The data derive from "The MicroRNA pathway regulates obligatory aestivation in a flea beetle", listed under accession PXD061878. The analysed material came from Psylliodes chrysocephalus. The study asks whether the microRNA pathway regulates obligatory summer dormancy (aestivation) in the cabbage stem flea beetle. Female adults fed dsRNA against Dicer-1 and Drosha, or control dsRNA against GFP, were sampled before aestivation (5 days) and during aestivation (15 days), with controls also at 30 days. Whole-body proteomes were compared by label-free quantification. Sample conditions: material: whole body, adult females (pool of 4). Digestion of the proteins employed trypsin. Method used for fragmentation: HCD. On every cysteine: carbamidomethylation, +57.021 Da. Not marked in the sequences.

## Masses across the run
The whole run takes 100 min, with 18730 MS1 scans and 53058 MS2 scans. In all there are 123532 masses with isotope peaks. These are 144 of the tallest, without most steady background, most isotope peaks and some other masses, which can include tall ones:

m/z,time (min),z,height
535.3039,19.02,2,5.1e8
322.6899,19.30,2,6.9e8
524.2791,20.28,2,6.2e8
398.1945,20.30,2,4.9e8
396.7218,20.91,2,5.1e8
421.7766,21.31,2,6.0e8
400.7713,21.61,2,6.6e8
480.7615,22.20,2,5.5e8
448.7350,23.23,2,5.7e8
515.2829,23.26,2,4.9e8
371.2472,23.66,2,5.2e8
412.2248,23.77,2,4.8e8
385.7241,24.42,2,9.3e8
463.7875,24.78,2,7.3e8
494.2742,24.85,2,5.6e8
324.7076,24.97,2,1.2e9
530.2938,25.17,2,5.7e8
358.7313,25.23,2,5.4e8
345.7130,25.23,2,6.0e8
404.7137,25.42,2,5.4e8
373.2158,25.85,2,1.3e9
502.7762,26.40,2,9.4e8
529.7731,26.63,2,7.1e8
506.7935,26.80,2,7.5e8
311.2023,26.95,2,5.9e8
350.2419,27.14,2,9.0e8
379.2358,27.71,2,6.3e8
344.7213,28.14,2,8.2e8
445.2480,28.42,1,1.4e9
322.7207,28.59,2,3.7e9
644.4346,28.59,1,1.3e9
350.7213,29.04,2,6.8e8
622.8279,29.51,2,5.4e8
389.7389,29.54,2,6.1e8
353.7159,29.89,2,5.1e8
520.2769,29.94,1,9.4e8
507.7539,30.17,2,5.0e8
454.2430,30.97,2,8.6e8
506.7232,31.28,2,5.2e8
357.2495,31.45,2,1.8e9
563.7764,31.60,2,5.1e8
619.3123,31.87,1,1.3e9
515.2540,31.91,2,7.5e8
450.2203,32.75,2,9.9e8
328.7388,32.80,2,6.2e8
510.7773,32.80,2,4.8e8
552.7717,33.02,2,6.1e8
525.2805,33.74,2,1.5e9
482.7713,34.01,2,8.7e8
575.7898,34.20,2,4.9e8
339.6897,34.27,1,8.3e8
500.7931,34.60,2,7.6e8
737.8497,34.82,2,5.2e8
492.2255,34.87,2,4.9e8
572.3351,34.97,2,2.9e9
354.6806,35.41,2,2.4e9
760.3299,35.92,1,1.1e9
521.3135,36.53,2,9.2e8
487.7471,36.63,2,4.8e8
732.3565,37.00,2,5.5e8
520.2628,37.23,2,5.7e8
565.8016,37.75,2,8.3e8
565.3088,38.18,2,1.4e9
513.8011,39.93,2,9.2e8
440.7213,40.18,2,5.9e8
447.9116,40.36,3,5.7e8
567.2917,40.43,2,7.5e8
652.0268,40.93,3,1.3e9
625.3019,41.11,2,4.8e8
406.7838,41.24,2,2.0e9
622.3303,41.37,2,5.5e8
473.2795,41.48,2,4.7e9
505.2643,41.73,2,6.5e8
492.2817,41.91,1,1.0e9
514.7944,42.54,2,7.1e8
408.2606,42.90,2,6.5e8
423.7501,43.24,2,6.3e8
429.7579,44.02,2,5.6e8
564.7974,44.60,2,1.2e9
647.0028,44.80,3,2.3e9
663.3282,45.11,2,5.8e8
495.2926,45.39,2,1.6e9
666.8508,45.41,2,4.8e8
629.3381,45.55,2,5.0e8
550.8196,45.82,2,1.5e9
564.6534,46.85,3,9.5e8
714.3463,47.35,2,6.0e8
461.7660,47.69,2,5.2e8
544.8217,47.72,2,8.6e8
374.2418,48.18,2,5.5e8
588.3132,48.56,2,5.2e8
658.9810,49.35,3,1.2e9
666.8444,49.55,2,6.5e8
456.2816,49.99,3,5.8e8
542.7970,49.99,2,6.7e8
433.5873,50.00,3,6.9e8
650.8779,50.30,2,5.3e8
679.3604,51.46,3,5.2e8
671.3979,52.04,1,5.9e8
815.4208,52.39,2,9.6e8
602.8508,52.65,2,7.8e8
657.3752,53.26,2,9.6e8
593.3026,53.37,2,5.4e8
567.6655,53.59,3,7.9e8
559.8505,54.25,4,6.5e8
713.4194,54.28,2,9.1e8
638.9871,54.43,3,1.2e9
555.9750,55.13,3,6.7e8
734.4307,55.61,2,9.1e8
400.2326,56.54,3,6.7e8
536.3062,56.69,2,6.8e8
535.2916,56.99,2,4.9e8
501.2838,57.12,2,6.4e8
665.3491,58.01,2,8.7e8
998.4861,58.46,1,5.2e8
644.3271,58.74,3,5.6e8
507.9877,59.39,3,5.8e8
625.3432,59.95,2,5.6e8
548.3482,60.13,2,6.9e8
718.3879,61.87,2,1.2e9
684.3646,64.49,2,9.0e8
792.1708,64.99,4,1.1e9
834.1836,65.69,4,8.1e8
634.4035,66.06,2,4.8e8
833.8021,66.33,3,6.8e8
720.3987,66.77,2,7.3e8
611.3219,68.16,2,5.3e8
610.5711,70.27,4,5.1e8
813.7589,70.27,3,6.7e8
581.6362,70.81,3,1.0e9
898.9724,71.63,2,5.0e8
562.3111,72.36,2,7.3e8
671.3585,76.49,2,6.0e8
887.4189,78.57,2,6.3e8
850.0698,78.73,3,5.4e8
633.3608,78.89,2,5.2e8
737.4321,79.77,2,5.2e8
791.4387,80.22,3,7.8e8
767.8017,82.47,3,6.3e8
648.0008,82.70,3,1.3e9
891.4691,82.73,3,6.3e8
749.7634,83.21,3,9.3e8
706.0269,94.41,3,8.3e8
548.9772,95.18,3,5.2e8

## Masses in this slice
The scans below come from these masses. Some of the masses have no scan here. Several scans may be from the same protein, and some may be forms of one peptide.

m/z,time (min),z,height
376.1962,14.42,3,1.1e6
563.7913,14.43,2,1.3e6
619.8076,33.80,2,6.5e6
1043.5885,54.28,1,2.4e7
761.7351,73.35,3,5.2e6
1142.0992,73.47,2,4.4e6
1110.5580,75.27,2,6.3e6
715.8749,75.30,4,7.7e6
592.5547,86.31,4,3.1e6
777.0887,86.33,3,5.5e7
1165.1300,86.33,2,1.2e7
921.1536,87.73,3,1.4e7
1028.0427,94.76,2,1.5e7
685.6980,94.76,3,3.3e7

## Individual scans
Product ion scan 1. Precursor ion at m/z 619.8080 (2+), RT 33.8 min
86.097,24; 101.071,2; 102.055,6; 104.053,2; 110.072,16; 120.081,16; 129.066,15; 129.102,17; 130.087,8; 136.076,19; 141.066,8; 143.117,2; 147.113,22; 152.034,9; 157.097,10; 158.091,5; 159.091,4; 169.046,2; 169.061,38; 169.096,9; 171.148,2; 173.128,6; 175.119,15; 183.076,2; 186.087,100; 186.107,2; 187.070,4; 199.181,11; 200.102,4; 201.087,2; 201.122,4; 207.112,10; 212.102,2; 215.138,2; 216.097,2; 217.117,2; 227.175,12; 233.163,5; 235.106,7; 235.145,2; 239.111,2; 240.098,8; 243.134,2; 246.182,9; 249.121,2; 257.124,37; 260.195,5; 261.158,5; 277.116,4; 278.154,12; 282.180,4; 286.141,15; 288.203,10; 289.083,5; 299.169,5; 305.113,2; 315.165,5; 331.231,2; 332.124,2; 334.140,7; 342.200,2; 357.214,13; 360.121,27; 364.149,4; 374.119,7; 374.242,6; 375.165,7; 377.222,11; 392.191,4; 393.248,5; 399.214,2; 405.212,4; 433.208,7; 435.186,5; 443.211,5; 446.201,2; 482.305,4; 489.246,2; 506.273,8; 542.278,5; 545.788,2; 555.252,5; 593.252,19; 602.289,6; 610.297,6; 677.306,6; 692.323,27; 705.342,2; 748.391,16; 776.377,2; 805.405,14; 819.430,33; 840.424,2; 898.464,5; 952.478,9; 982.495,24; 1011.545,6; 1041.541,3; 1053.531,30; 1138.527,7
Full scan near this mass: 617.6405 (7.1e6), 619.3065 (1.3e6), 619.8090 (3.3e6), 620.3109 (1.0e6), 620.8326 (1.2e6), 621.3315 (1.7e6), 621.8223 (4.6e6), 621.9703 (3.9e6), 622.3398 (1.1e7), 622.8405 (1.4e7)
Assignments:
  147.113 y_1 +K
  278.154 y_2 +M
  377.222 y_3 +V
  748.391 y_6 +EIE
  819.430 y_7 +A
  982.495 y_8 +Y
  1053.531 y_9 +A
  186.087 b_2 +GQ
  257.124 b_3 +A
  129.102 y_1-H2O
  130.087 y_1-NH3
  169.061 b_2-NH3
  239.111 b_3-H2O
  240.098 b_3-NH3
  158.091 a_2
  183.076 int. AE-H2O
  200.102 int. QA
  201.087 int. AE
  207.112 int. AY-CO
  215.138 int. EI-CO
  235.106 int. AY
  243.134 int. EI
  364.149 int. YAE
  435.186 int. AYAE
  86.097 immonium L/I
  101.071 immonium Q
  102.055 immonium E
  104.053 immonium M
  136.076 immonium Y
Suggested sequence: GQAYAEIEVMK
Estimated confidence: 0.99
From: Acetyl-CoA carboxylase (PSYICH_LOCUS350, A0A9P0CJ11)

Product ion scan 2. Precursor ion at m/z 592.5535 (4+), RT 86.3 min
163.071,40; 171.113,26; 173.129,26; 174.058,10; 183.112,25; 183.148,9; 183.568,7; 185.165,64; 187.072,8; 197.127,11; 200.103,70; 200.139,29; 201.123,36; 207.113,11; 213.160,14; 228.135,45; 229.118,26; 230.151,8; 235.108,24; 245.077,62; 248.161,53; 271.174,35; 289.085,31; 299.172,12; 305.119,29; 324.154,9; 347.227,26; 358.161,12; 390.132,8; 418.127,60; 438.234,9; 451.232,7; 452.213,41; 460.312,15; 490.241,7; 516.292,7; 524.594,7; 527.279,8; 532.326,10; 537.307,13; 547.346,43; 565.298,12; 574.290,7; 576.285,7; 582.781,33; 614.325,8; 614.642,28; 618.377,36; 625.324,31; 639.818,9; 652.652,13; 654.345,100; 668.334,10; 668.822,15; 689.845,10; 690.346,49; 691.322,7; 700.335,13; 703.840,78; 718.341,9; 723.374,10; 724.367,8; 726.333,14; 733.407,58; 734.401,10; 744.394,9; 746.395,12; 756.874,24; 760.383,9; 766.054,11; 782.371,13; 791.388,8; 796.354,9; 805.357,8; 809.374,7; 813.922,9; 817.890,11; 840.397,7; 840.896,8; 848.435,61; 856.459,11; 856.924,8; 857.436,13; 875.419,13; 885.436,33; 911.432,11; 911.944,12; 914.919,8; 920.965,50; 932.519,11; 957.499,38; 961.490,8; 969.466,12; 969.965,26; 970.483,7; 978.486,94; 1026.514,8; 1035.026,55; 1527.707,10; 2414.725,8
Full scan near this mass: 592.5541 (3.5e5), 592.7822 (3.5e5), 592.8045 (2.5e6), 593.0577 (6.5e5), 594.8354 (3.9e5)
Assignments:
  248.161 y_2 +TK
  347.227 y_3 +V
  460.312 y_4 +L
  547.346 y_5 +S
  618.377 y_6 +A
  733.407 y_7 +D
  848.435 y_8 +D
  700.335 y_13++
  756.874 y_14++ +I
  856.924 y_16++ +SI
  885.436 y_17++ +G
  920.965 y_18++ +A
  978.486 y_19++ +D
  1035.026 y_20++ +L
  200.103 b_3 +AGA
  299.172 b_4 +V
  527.279 b_6 +LD
  230.151 y_2-H2O
  691.322 y_13-H2O++
  911.944 y_18-H2O++
  969.466 y_19-H2O++
  969.965 y_19-NH3++
  1026.514 y_20-NH3++
  724.367 b_9-H2O
  271.174 a_4
  228.135 int. GAV
Suggested sequence: AGAVLDAGSIIASLELDDASLVTK plus a calcium ion in place of two protons (+37.947 Da), site not determined
Estimated confidence: 0.90
From: Acetyl-CoA carboxylase (PSYICH_LOCUS350, A0A9P0CJ11)

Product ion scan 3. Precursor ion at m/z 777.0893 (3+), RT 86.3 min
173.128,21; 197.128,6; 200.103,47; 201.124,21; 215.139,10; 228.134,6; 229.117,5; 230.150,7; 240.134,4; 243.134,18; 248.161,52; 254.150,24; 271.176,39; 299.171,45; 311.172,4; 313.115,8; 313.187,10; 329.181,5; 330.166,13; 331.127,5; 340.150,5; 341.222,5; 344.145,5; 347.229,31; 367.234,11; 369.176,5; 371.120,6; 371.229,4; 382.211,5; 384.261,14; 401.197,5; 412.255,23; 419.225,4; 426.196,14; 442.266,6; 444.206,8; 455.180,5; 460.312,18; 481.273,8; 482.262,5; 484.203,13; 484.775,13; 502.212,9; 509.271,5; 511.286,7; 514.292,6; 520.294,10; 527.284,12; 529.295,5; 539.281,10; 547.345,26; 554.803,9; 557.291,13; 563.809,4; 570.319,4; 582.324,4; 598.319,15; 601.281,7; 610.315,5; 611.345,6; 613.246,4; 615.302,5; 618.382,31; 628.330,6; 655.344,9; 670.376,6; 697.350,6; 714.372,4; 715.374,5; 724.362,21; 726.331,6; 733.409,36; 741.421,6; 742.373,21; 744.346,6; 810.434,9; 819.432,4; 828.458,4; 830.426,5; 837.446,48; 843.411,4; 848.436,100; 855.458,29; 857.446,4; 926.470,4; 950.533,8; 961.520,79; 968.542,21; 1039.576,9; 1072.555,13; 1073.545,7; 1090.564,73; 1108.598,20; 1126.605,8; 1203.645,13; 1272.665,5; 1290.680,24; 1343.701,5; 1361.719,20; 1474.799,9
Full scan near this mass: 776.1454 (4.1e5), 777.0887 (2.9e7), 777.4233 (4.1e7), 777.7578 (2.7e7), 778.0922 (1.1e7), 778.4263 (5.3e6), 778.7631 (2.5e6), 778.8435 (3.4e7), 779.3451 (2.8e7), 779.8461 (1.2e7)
Compared with scan 2, the neutral mass is about 37.94 Da lighter. Shared peaks include that scan's b_6, y_2, y_3, y_4, y_5, y_6, y_7 and y_8.
Assignments:
  248.161 y_2 +TK
  347.229 y_3 +V
  460.312 y_4 +L
  547.345 y_5 +S
  618.382 y_6 +A
  733.409 y_7 +D
  848.436 y_8 +D
  961.520 y_9 +L
  1090.564 y_10 +E
  1203.645 y_11 +L
  1290.680 y_12 +S
  1361.719 y_13 +A
  1474.799 y_14 +I
  200.103 b_3 +AGA
  299.171 b_4 +V
  412.255 b_5 +L
  527.284 b_6 +D
  598.319 b_7 +A
  655.344 b_8 +G
  742.373 b_9 +S
  855.458 b_10 +I
  968.542 b_11 +I
  1039.576 b_12 +A
  1126.605 b_13 +S
  230.150 y_2-H2O
  830.426 y_8-H2O
  1072.555 y_10-H2O
  1073.545 y_10-NH3
  1272.665 y_12-H2O
  1343.701 y_13-H2O
  509.271 b_6-H2O
  724.362 b_9-H2O
  837.446 b_10-H2O
  950.533 b_11-H2O
  1108.598 b_13-H2O
  271.176 a_4
  384.261 a_5
  173.128 int. SI-CO
  201.124 int. SI
  215.139 int. LE-CO
  228.134 int. GAV
  229.117 int. LD
  243.134 int. LE
  329.181 int. AGSI
  330.166 int. SLE
  331.127 int. DAGS
  344.145 int. LDD
  371.229 int. GSII
Suggested sequence: AGAVLDAGSIIASLELDDASLVTK
Estimated confidence: 0.99
From: Acetyl-CoA carboxylase (PSYICH_LOCUS350, A0A9P0CJ11)

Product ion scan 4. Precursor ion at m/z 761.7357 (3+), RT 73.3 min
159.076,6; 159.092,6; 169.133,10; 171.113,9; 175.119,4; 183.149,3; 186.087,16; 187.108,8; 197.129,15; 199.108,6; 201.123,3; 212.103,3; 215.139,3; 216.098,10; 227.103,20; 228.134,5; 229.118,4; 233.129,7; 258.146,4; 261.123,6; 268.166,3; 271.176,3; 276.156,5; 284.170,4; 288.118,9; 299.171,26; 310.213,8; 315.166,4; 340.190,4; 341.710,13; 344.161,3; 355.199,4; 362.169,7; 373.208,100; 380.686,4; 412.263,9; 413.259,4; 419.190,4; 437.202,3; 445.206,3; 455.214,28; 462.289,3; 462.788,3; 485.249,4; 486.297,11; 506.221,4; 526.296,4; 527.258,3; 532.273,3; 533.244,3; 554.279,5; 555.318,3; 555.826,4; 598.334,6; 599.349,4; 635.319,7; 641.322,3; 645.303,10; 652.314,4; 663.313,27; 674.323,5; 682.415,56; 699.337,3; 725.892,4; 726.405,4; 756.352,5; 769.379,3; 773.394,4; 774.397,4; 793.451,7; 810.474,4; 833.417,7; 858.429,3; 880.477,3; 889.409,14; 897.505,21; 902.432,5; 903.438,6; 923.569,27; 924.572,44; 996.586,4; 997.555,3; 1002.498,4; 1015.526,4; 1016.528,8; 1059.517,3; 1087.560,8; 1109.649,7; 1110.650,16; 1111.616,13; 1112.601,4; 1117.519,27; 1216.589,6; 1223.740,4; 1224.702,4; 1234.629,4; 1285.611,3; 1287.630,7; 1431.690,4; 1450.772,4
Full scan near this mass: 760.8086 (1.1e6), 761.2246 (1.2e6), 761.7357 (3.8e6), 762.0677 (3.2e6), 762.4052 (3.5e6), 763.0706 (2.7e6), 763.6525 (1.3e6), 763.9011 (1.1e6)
Assignments:
  276.156 y_2 +EK
  373.208 y_3 +P
  187.108 y_3++
  486.297 y_4 +I
  682.415 y_6 +PV
  341.710 y_6++
  810.474 y_7 +Q
  897.505 y_8 +S
  996.586 y_9 +V
  1111.616 y_10 +D
  1224.702 y_11 +L
  1450.772 y_13 +PE
  725.892 y_13++
  171.113 b_2 +AV
  268.166 b_3 +P
  532.273 b_5 +YT
  833.417 b_8 +GPF
  1059.517 b_10 +PE
  1287.630 b_12 +LD
  258.146 y_2-H2O
  355.199 y_3-H2O
  793.451 y_7-NH3
  880.477 y_8-NH3
  310.213 int. PVI
  315.166 int. VSQ
  340.190 int. PEL
  344.161 int. PYT-H2O
  362.169 int. PYT
  419.190 int. PYTG
  455.214 int. PELD
  663.313 int. PYTGPF
  699.337 int. PFPELD
Suggested sequence: AVPYTGPFPELDVSQPVIPEK
Estimated confidence: 0.99
From: Acetyl-CoA carboxylase (PSYICH_LOCUS350, A0A9P0CJ11)

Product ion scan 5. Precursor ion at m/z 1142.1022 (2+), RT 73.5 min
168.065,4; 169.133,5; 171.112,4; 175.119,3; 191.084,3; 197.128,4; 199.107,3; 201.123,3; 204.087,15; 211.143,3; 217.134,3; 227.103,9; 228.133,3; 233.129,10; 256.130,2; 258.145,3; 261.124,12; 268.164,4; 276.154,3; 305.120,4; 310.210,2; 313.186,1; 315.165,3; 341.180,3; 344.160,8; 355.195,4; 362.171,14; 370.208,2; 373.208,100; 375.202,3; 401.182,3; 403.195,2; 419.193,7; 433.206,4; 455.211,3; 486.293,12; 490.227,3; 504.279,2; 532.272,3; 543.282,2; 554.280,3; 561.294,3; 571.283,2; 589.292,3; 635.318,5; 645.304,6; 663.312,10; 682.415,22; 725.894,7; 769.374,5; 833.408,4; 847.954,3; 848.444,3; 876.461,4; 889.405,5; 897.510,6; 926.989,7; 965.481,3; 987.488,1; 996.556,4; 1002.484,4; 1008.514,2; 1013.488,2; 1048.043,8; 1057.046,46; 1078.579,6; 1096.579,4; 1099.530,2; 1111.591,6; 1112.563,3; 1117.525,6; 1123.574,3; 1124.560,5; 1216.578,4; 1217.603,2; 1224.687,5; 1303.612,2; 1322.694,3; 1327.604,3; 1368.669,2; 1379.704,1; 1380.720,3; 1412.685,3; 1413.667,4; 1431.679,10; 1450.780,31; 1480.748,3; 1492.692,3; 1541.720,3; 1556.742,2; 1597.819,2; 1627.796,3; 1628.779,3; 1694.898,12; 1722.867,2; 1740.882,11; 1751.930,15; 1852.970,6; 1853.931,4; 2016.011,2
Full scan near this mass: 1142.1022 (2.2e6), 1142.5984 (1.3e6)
Same neutral mass as scan 4, in a different charge state and at about the same time. Shared peaks include scan 4's y_3, y_4, y_6, y_8, y_10, y_11, y_13 and y_13++.
Assignments:
  276.154 y_2 +EK
  373.208 y_3 +P
  486.293 y_4 +I
  682.415 y_6 +PV
  897.510 y_8 +SQ
  996.556 y_9 +V
  1111.591 y_10 +D
  1224.687 y_11 +L
  1450.780 y_13 +PE
  725.894 y_13++
  1597.819 y_14 +F
  1694.898 y_15 +P
  847.954 y_15++
  1751.930 y_16 +G
  876.461 y_16++
  1852.970 y_17 +T
  926.989 y_17++
  2016.011 y_18 +Y
  1008.514 y_18++
  1057.046 y_19++ +P
  171.112 b_2 +AV
  268.164 b_3 +P
  532.272 b_5 +YT
  589.292 b_6 +G
  833.408 b_8 +PF
  258.145 y_2-H2O
  355.195 y_3-H2O
  1048.043 y_19-H2O++
  571.283 b_6-H2O
  1368.669 b_13-H2O
  504.279 a_5
  169.133 int. VP-CO
  197.128 int. VP
  199.107 int. PE-CO
  211.143 int. IP
  227.103 int. PE
  233.129 int. PY-CO
  256.130 int. TGP
  261.124 int. PY
  310.210 int. PVI
  315.165 int. VSQ
  344.160 int. PYT-H2O
  362.171 int. PYT
  403.195 int. TGPF
  419.193 int. PYTG
  455.211 int. PELD
  554.280 int. PELDV
  663.312 int. PYTGPF
Suggested sequence: AVPYTGPFPELDVSQPVIPEK
Estimated confidence: 0.99
From: Acetyl-CoA carboxylase (PSYICH_LOCUS350, A0A9P0CJ11)

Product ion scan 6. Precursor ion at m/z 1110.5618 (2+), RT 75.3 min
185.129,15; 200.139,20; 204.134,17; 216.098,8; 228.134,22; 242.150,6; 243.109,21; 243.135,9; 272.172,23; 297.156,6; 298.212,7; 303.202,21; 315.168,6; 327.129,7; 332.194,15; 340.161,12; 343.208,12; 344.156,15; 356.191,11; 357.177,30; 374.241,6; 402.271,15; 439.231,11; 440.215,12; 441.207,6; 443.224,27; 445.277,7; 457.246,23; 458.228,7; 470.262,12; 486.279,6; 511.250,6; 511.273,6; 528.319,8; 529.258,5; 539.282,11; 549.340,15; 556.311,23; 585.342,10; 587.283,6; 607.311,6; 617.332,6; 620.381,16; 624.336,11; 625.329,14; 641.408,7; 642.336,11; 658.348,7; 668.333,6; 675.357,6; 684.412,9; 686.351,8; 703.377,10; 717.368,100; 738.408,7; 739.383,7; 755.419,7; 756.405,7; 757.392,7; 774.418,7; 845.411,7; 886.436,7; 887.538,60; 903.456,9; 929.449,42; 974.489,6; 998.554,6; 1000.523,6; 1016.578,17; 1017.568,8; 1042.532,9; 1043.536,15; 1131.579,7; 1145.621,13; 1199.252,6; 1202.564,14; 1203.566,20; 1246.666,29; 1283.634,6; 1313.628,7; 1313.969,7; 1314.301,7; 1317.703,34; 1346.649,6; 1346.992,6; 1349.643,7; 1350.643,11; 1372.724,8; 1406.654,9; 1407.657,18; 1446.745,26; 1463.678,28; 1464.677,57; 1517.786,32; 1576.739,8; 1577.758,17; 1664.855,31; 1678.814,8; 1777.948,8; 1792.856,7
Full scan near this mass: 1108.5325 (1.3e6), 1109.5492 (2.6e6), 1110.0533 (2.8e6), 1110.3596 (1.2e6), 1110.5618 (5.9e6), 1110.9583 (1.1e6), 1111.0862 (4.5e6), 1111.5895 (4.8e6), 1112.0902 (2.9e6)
Assignments:
  272.172 y_2 +PR
  343.208 y_3 +A
  717.368 y_6 +PYN
  929.449 y_8 +PD
  1042.532 y_9 +L
  1202.564 y_10 +C
  1349.643 y_11 +F
  1406.654 y_12 +G
  1463.678 y_13 +G
  185.129 b_2 +IA
  298.212 b_3 +L
  624.336 b_6-H2O
  738.408 b_7-NH3
  228.134 int. LGG
  357.177 int. LEN
  458.228 int. LENT
  1043.536 y_9 iso1
  1203.566 y_10 iso1
  1350.643 y_11 iso1
  1407.657 y_12 iso1
  1464.677 y_13 iso1
Suggested sequence: IALENTLGGFCLPDPYNAPR isolated at M+2
Estimated confidence: 0.90
From: Acetyl-CoA carboxylase (PSYICH_LOCUS350, A0A9P0CJ11)

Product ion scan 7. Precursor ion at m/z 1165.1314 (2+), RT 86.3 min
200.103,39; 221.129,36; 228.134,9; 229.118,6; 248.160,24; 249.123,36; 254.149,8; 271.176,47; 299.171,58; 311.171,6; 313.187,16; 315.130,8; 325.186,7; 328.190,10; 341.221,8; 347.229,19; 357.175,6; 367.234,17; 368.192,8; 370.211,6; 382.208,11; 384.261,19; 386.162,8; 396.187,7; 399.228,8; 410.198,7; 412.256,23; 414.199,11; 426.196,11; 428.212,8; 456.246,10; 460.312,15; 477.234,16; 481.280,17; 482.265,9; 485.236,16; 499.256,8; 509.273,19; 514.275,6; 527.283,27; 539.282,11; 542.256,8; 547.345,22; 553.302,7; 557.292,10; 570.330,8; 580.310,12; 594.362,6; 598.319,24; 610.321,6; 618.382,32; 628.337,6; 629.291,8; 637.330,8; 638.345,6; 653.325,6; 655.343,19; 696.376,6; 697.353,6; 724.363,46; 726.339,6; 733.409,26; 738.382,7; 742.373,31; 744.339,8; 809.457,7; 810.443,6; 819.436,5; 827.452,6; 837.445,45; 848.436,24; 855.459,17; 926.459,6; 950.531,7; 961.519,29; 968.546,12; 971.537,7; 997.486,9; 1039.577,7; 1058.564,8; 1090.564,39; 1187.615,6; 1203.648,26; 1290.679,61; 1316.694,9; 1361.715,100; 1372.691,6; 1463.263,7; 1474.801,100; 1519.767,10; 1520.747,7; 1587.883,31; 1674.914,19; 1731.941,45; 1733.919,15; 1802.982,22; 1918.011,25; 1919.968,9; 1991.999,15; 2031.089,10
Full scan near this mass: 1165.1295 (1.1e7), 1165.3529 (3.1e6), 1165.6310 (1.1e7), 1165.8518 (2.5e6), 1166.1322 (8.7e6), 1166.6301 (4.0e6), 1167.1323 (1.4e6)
The same neutral mass as scan 3, at another charge and at about the same time. The peaks in common include scan 3's y_7, y_8, y_9, y_10, y_11, y_12, y_13 and y_14.
Assignments:
  248.160 y_2 +TK
  347.229 y_3 +V
  460.312 y_4 +L
  547.345 y_5 +S
  618.382 y_6 +A
  733.409 y_7 +D
  848.436 y_8 +D
  961.519 y_9 +L
  1090.564 y_10 +E
  1203.648 y_11 +L
  1290.679 y_12 +S
  1361.715 y_13 +A
  1474.801 y_14 +I
  1587.883 y_15 +I
  1674.914 y_16 +S
  1731.941 y_17 +G
  1802.982 y_18 +A
  1918.011 y_19 +D
  2031.089 y_20 +L
  200.103 b_3 +AGA
  299.171 b_4 +V
  412.256 b_5 +L
  527.283 b_6 +D
  598.319 b_7 +A
  655.343 b_8 +G
  742.373 b_9 +S
  855.459 b_10 +I
  968.546 b_11 +I
  1039.577 b_12 +A
  509.273 b_6-H2O
  580.310 b_7-H2O
  637.330 b_8-H2O
  724.363 b_9-H2O
  837.445 b_10-H2O
  950.531 b_11-H2O
  271.176 a_4
  384.261 a_5
  228.134 int. GAV
  229.118 int. LD
  328.190 int. VLD
  341.221 int. GAVL
  357.175 int. LDAG
Suggested sequence: AGAVLDAGSIIASLELDDASLVTK
Estimated confidence: 0.99
From: Acetyl-CoA carboxylase (PSYICH_LOCUS350, A0A9P0CJ11)

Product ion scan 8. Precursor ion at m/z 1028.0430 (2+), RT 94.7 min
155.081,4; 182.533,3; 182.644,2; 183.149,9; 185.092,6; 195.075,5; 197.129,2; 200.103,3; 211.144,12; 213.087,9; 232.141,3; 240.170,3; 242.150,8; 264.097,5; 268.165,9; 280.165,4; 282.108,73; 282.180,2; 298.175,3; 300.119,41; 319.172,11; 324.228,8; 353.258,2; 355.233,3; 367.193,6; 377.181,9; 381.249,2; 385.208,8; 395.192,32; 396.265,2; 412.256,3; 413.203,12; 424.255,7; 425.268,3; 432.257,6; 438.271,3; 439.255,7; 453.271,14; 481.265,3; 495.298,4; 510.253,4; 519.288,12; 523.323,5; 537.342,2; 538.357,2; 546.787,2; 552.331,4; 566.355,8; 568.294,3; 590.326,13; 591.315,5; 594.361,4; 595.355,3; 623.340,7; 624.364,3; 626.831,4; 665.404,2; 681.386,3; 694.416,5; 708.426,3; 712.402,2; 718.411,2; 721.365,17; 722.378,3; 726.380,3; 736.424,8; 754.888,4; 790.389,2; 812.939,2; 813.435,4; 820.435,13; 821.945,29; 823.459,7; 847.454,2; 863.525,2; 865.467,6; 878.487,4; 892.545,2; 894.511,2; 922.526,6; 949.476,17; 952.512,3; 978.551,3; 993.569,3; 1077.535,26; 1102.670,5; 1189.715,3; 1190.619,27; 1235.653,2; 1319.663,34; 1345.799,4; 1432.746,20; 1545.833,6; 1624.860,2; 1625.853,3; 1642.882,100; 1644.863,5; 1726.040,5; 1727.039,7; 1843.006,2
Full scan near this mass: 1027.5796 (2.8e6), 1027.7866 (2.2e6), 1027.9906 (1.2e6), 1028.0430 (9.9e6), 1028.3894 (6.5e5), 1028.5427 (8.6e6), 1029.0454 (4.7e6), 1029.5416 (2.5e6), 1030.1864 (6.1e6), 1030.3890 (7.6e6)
Assignments:
  232.141 y_2 +GR
  319.172 y_3 +S
  432.257 y_4 +I
  519.288 y_5 +S
  590.326 y_6 +A
  721.365 y_7 +M
  820.435 y_8 +V
  949.476 y_9 +E
  1077.535 y_10 +Q
  1190.619 y_11 +L
  1319.663 y_12 +E
  1432.746 y_13 +L
  1545.833 y_14 +L
  1642.882 y_15 +P
  821.945 y_15++
  878.487 y_16++ +L
  1843.006 y_17 +S
  213.087 b_2 +DP
  300.119 b_3 +S
  413.203 b_4 +L
  510.253 b_5 +P
  623.340 b_6 +L
  736.424 b_7 +L
  865.467 b_8 +E
  978.551 b_9 +L
  1235.653 b_11 +QE
  1624.860 y_15-H2O
  1625.853 y_15-NH3
  812.939 y_15-H2O++
  813.435 y_15-NH3++
  195.075 b_2-H2O
  282.108 b_3-H2O
  395.192 b_4-H2O
  718.411 b_7-H2O
  847.454 b_8-H2O
  185.092 a_2
  385.208 a_4
  708.426 a_7
  183.149 int. LP-CO
  211.144 int. LP
  242.150 int. LQ
  280.165 int. PSL-H2O
  298.175 int. PSL
  324.228 int. LPL
  453.271 int. PLLE
  566.355 int. PLLEL
  694.416 int. PLLELQ
Suggested sequence: DPSLPLLELQEVMASISGR
Estimated confidence: 0.99
From: Acetyl-CoA carboxylase (PSYICH_LOCUS350, A0A9P0CJ11)

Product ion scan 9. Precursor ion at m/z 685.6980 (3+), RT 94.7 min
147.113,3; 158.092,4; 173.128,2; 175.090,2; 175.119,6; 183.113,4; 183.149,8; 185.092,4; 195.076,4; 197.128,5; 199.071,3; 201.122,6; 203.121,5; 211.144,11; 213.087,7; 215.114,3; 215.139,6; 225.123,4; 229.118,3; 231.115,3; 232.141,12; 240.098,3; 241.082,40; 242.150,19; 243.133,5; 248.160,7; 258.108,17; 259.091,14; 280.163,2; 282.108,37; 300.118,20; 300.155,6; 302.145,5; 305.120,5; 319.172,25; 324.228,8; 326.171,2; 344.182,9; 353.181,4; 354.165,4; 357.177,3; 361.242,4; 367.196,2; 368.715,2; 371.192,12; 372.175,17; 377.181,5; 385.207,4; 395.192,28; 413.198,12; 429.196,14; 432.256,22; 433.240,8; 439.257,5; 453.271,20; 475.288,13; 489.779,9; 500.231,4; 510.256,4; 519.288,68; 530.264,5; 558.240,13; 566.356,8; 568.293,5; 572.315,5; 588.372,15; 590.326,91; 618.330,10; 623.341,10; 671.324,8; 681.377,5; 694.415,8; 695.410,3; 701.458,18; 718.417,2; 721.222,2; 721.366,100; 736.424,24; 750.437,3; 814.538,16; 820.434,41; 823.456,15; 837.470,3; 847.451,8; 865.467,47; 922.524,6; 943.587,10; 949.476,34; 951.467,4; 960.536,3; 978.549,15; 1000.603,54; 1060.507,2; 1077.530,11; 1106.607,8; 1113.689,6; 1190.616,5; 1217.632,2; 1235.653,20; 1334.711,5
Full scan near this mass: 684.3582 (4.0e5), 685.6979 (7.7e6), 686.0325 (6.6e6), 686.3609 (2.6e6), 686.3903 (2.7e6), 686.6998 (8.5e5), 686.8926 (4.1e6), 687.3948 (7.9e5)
The same neutral mass as scan 8, in a different charge state and at about the same time. Recurring here: that scan's y_4, y_5, y_6, y_7, y_8, y_9, y_10 and y_11.
Assignments:
  175.119 y_1 +R
  232.141 y_2 +G
  319.172 y_3 +S
  432.256 y_4 +I
  519.288 y_5 +S
  590.326 y_6 +A
  721.366 y_7 +M
  820.434 y_8 +V
  949.476 y_9 +E
  1077.530 y_10 +Q
  1190.616 y_11 +L
  213.087 b_2 +DP
  300.118 b_3 +S
  510.256 b_5 +LP
  623.341 b_6 +L
  736.424 b_7 +L
  865.467 b_8 +E
  978.549 b_9 +L
  1106.607 b_10 +Q
  1235.653 b_11 +E
  1334.711 b_12 +V
  158.092 y_1-NH3
  215.114 y_2-NH3
  302.145 y_3-NH3
  572.315 y_6-H2O
  1060.507 y_10-NH3
  530.264 y_10-H2O++
  195.076 b_2-H2O
  282.108 b_3-H2O
  395.192 b_4-H2O
  718.417 b_7-H2O
  847.451 b_8-H2O
  960.536 b_9-H2O
  1217.632 b_11-H2O
  185.092 a_2
  837.470 a_8
  173.128 int. SL-CO
  183.113 int. SL-H2O
  183.149 int. LP-CO
  201.122 int. SL
  203.121 int. VM-CO
  211.144 int. LP
  215.139 int. LE-CO
  225.123 int. LE-H2O
  229.118 int. EV
  231.115 int. VM
  240.098 int. QE-H2O
  242.150 int. LQ
  243.133 int. LE
  258.108 int. QE
  324.228 int. LPL
  353.181 int. ELQ-H2O
  357.177 int. QEV
  371.192 int. ELQ
  453.271 int. PLLE
  500.231 int. ELQE
  566.356 int. PLLEL
  694.415 int. PLLELQ
Suggested sequence: DPSLPLLELQEVMASISGR
Estimated confidence: 0.98
From: Acetyl-CoA carboxylase (PSYICH_LOCUS350, A0A9P0CJ11)

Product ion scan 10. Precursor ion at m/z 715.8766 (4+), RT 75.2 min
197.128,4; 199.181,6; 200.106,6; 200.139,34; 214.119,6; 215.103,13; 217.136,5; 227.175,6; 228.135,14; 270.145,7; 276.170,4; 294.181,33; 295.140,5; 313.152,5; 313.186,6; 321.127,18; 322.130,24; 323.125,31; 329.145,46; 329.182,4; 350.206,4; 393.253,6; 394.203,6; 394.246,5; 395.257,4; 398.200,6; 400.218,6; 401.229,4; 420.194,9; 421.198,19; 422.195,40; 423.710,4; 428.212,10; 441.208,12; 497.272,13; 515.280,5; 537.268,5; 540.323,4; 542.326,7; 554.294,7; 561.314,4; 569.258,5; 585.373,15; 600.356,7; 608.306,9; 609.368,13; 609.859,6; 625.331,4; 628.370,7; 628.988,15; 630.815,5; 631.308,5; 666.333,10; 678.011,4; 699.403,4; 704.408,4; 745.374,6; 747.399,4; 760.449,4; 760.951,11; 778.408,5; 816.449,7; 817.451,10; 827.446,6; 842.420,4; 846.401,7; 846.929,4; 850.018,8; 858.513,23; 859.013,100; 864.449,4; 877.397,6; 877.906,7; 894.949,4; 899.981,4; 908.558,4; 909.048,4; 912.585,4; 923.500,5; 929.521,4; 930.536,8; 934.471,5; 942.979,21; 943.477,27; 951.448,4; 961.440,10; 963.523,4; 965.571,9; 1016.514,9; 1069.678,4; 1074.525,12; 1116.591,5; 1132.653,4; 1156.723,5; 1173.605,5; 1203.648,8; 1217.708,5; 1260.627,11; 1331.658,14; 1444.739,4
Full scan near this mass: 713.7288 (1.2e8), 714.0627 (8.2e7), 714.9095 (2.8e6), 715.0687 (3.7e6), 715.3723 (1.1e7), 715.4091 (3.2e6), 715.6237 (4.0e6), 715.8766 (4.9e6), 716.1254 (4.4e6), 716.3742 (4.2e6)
Assignments:
  537.268 y_5
  608.306 y_6 +A
  745.374 y_7 +H
  846.401 y_8 +T
  423.710 y_8++
  961.440 y_9 +D
  1074.525 y_10 +I
  1173.605 y_11 +V
  1260.627 y_12 +S
  630.815 y_12++
  1331.658 y_13 +A
  666.333 y_13++
  1444.739 y_14 +I
  942.979 y_18++
  628.988 y_18+++
  1016.514 y_19++ +F
  678.011 y_19+++
  228.135 b_2 +NI
  329.182 b_3 +T
  515.280 b_5 +SV
  628.370 b_6 +L
  699.403 b_7 +A
  842.420 y_16-NH3++
  934.471 y_18-NH3++
  398.200 b_4-H2O
  497.272 b_5-H2O
  200.139 a_2
  295.140 int. PSQ-H2O
  313.152 int. PSQ
  313.186 int. LAQ
  400.218 int. QIAS
  441.208 int. PSQQ
  554.294 int. PSQQI
  625.331 int. PSQQIA
  943.477 y_18++ iso1
Suggested sequence: NITSVLAQFPSQQIASVIDTHAASMTK isolated at M+2
Estimated confidence: 0.98
From: Acetyl-CoA carboxylase (PSYICH_LOCUS350, A0A9P0CJ11)

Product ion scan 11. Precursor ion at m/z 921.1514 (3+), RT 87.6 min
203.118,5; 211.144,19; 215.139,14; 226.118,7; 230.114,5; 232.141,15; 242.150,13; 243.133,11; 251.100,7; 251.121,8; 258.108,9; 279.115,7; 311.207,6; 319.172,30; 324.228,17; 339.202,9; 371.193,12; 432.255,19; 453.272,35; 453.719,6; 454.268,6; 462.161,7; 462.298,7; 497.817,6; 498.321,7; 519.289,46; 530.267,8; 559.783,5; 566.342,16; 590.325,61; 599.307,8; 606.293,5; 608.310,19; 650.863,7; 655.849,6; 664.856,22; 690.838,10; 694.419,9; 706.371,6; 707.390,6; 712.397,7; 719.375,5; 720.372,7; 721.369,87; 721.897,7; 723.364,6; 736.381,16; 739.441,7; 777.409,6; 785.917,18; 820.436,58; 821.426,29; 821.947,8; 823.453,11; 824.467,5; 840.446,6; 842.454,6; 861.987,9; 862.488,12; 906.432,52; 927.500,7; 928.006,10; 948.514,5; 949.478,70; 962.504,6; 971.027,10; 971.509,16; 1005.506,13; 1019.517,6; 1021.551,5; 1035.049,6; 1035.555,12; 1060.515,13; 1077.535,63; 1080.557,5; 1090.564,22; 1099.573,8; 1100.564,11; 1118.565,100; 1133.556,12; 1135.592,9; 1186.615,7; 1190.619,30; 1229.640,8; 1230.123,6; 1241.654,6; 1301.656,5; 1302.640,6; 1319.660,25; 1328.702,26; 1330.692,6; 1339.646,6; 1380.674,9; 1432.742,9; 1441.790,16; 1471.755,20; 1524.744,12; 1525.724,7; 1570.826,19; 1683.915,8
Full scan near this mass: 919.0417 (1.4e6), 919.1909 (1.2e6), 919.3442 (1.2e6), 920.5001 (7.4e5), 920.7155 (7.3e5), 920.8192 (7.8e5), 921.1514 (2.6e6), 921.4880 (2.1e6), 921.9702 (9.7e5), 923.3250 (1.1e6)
Assignments:
  232.141 y_2 +GR
  319.172 y_3 +S
  432.255 y_4 +I
  519.289 y_5 +S
  590.325 y_6 +A
  721.369 y_7 +M
  820.436 y_8 +V
  949.478 y_9 +E
  1077.535 y_10 +Q
  1190.619 y_11 +L
  1319.660 y_12 +E
  1432.742 y_13 +L
  821.947 y_15++ +PL
  1241.654 y_23++
  279.115 b_2 +FM
  706.371 b_6
  1118.565 b_10
  559.783 b_10++
  608.310 b_11++ +P
  1328.702 b_12 +L
  664.856 b_12++
  1441.790 b_13 +L
  1570.826 b_14 +E
  785.917 b_14++
  1683.915 b_15 +L
  842.454 b_15++
  1060.515 y_10-NH3
  530.267 y_10-H2O++
  1301.656 y_12-H2O
  1302.640 y_12-NH3
  1019.517 y_19-NH3++
  1100.564 b_10-H2O
  599.307 b_11-H2O++
  655.849 b_12-H2O++
  712.397 b_13-H2O++
  777.409 b_14-NH3++
  962.504 b_17-NH3++
  251.121 a_2
  1090.564 a_10
  211.144 int. LP
  215.139 int. LE-CO
  230.114 int. QE-CO
  242.150 int. LQ
  243.133 int. LE
  258.108 int. QE
  324.228 int. LPL
  371.193 int. ELQ
  453.272 int. PLLE
Suggested sequence: FMASLRDPSLPLLELQEVMASISGR isolated at M+1
Estimated confidence: 0.99
From: Acetyl-CoA carboxylase (PSYICH_LOCUS350, A0A9P0CJ11)

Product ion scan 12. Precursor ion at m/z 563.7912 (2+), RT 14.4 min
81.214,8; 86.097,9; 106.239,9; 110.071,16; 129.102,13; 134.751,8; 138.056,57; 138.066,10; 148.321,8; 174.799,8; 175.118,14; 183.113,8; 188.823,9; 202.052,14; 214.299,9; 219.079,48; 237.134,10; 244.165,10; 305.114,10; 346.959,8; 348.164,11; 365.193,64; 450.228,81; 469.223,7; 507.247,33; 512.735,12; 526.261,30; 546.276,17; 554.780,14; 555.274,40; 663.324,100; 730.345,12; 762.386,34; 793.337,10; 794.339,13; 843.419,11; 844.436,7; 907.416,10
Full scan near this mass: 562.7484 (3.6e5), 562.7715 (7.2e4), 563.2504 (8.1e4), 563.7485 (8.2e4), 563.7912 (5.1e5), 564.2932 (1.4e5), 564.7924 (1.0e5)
Assignments:
  175.118 y_1 +R
  526.261 y_4 +TSY
  663.324 y_5 +H
  762.386 y_6 +V
  450.228 y_7++ +H
  507.247 y_8++ +N
  365.193 b_3 +LNH
  348.164 b_3-NH3
  554.780 parent-H2O++
  555.274 parent-NH3++
  237.134 int. HV
  86.097 immonium L/I
  110.071 immonium H
Suggested sequence: LNHVHTSYR
Estimated confidence: 0.98
From: Acetyl-CoA carboxylase (PSYICH_LOCUS350, A0A9P0CJ11)

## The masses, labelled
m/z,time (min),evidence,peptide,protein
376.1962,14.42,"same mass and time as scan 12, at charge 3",LNHVHTSYR,Acetyl-CoA carboxylase (A0A9P0CJ11)
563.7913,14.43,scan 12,LNHVHTSYR,Acetyl-CoA carboxylase (A0A9P0CJ11)
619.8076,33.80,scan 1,GQAYAEIEVMK,Acetyl-CoA carboxylase (A0A9P0CJ11)
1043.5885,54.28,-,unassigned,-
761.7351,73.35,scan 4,AVPYTGPFPELDVSQPVIPEK,Acetyl-CoA carboxylase (A0A9P0CJ11)
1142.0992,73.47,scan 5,AVPYTGPFPELDVSQPVIPEK,Acetyl-CoA carboxylase (A0A9P0CJ11)
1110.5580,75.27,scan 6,IALENTLGGFCLPDPYNAPR isolated at M+2,Acetyl-CoA carboxylase (A0A9P0CJ11)
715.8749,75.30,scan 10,NITSVLAQFPSQQIASVIDTHAASMTK isolated at M+2,Acetyl-CoA carboxylase (A0A9P0CJ11)
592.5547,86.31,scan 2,AGAVLDAGSIIASLELDDASLVTK with a calcium ion in place of two protons (+37.947 Da) (unlocalised),Acetyl-CoA carboxylase (A0A9P0CJ11)
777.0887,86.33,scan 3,AGAVLDAGSIIASLELDDASLVTK,Acetyl-CoA carboxylase (A0A9P0CJ11)
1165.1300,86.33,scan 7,AGAVLDAGSIIASLELDDASLVTK,Acetyl-CoA carboxylase (A0A9P0CJ11)
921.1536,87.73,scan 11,FMASLRDPSLPLLELQEVMASISGR isolated at M+1,Acetyl-CoA carboxylase (A0A9P0CJ11)
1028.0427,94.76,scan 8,DPSLPLLELQEVMASISGR,Acetyl-CoA carboxylase (A0A9P0CJ11)
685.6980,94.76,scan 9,DPSLPLLELQEVMASISGR,Acetyl-CoA carboxylase (A0A9P0CJ11)

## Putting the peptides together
- Scans 1, 2, 3, 4, 5, 6, 7, 8, 9, 10, 11 and 12: 8 peptides of Acetyl-CoA carboxylase (PSYICH_LOCUS350, A0A9P0CJ11). These scans cover residues 848-858, 877-950, 958-982 and 1001-1027 of its 2444 residues.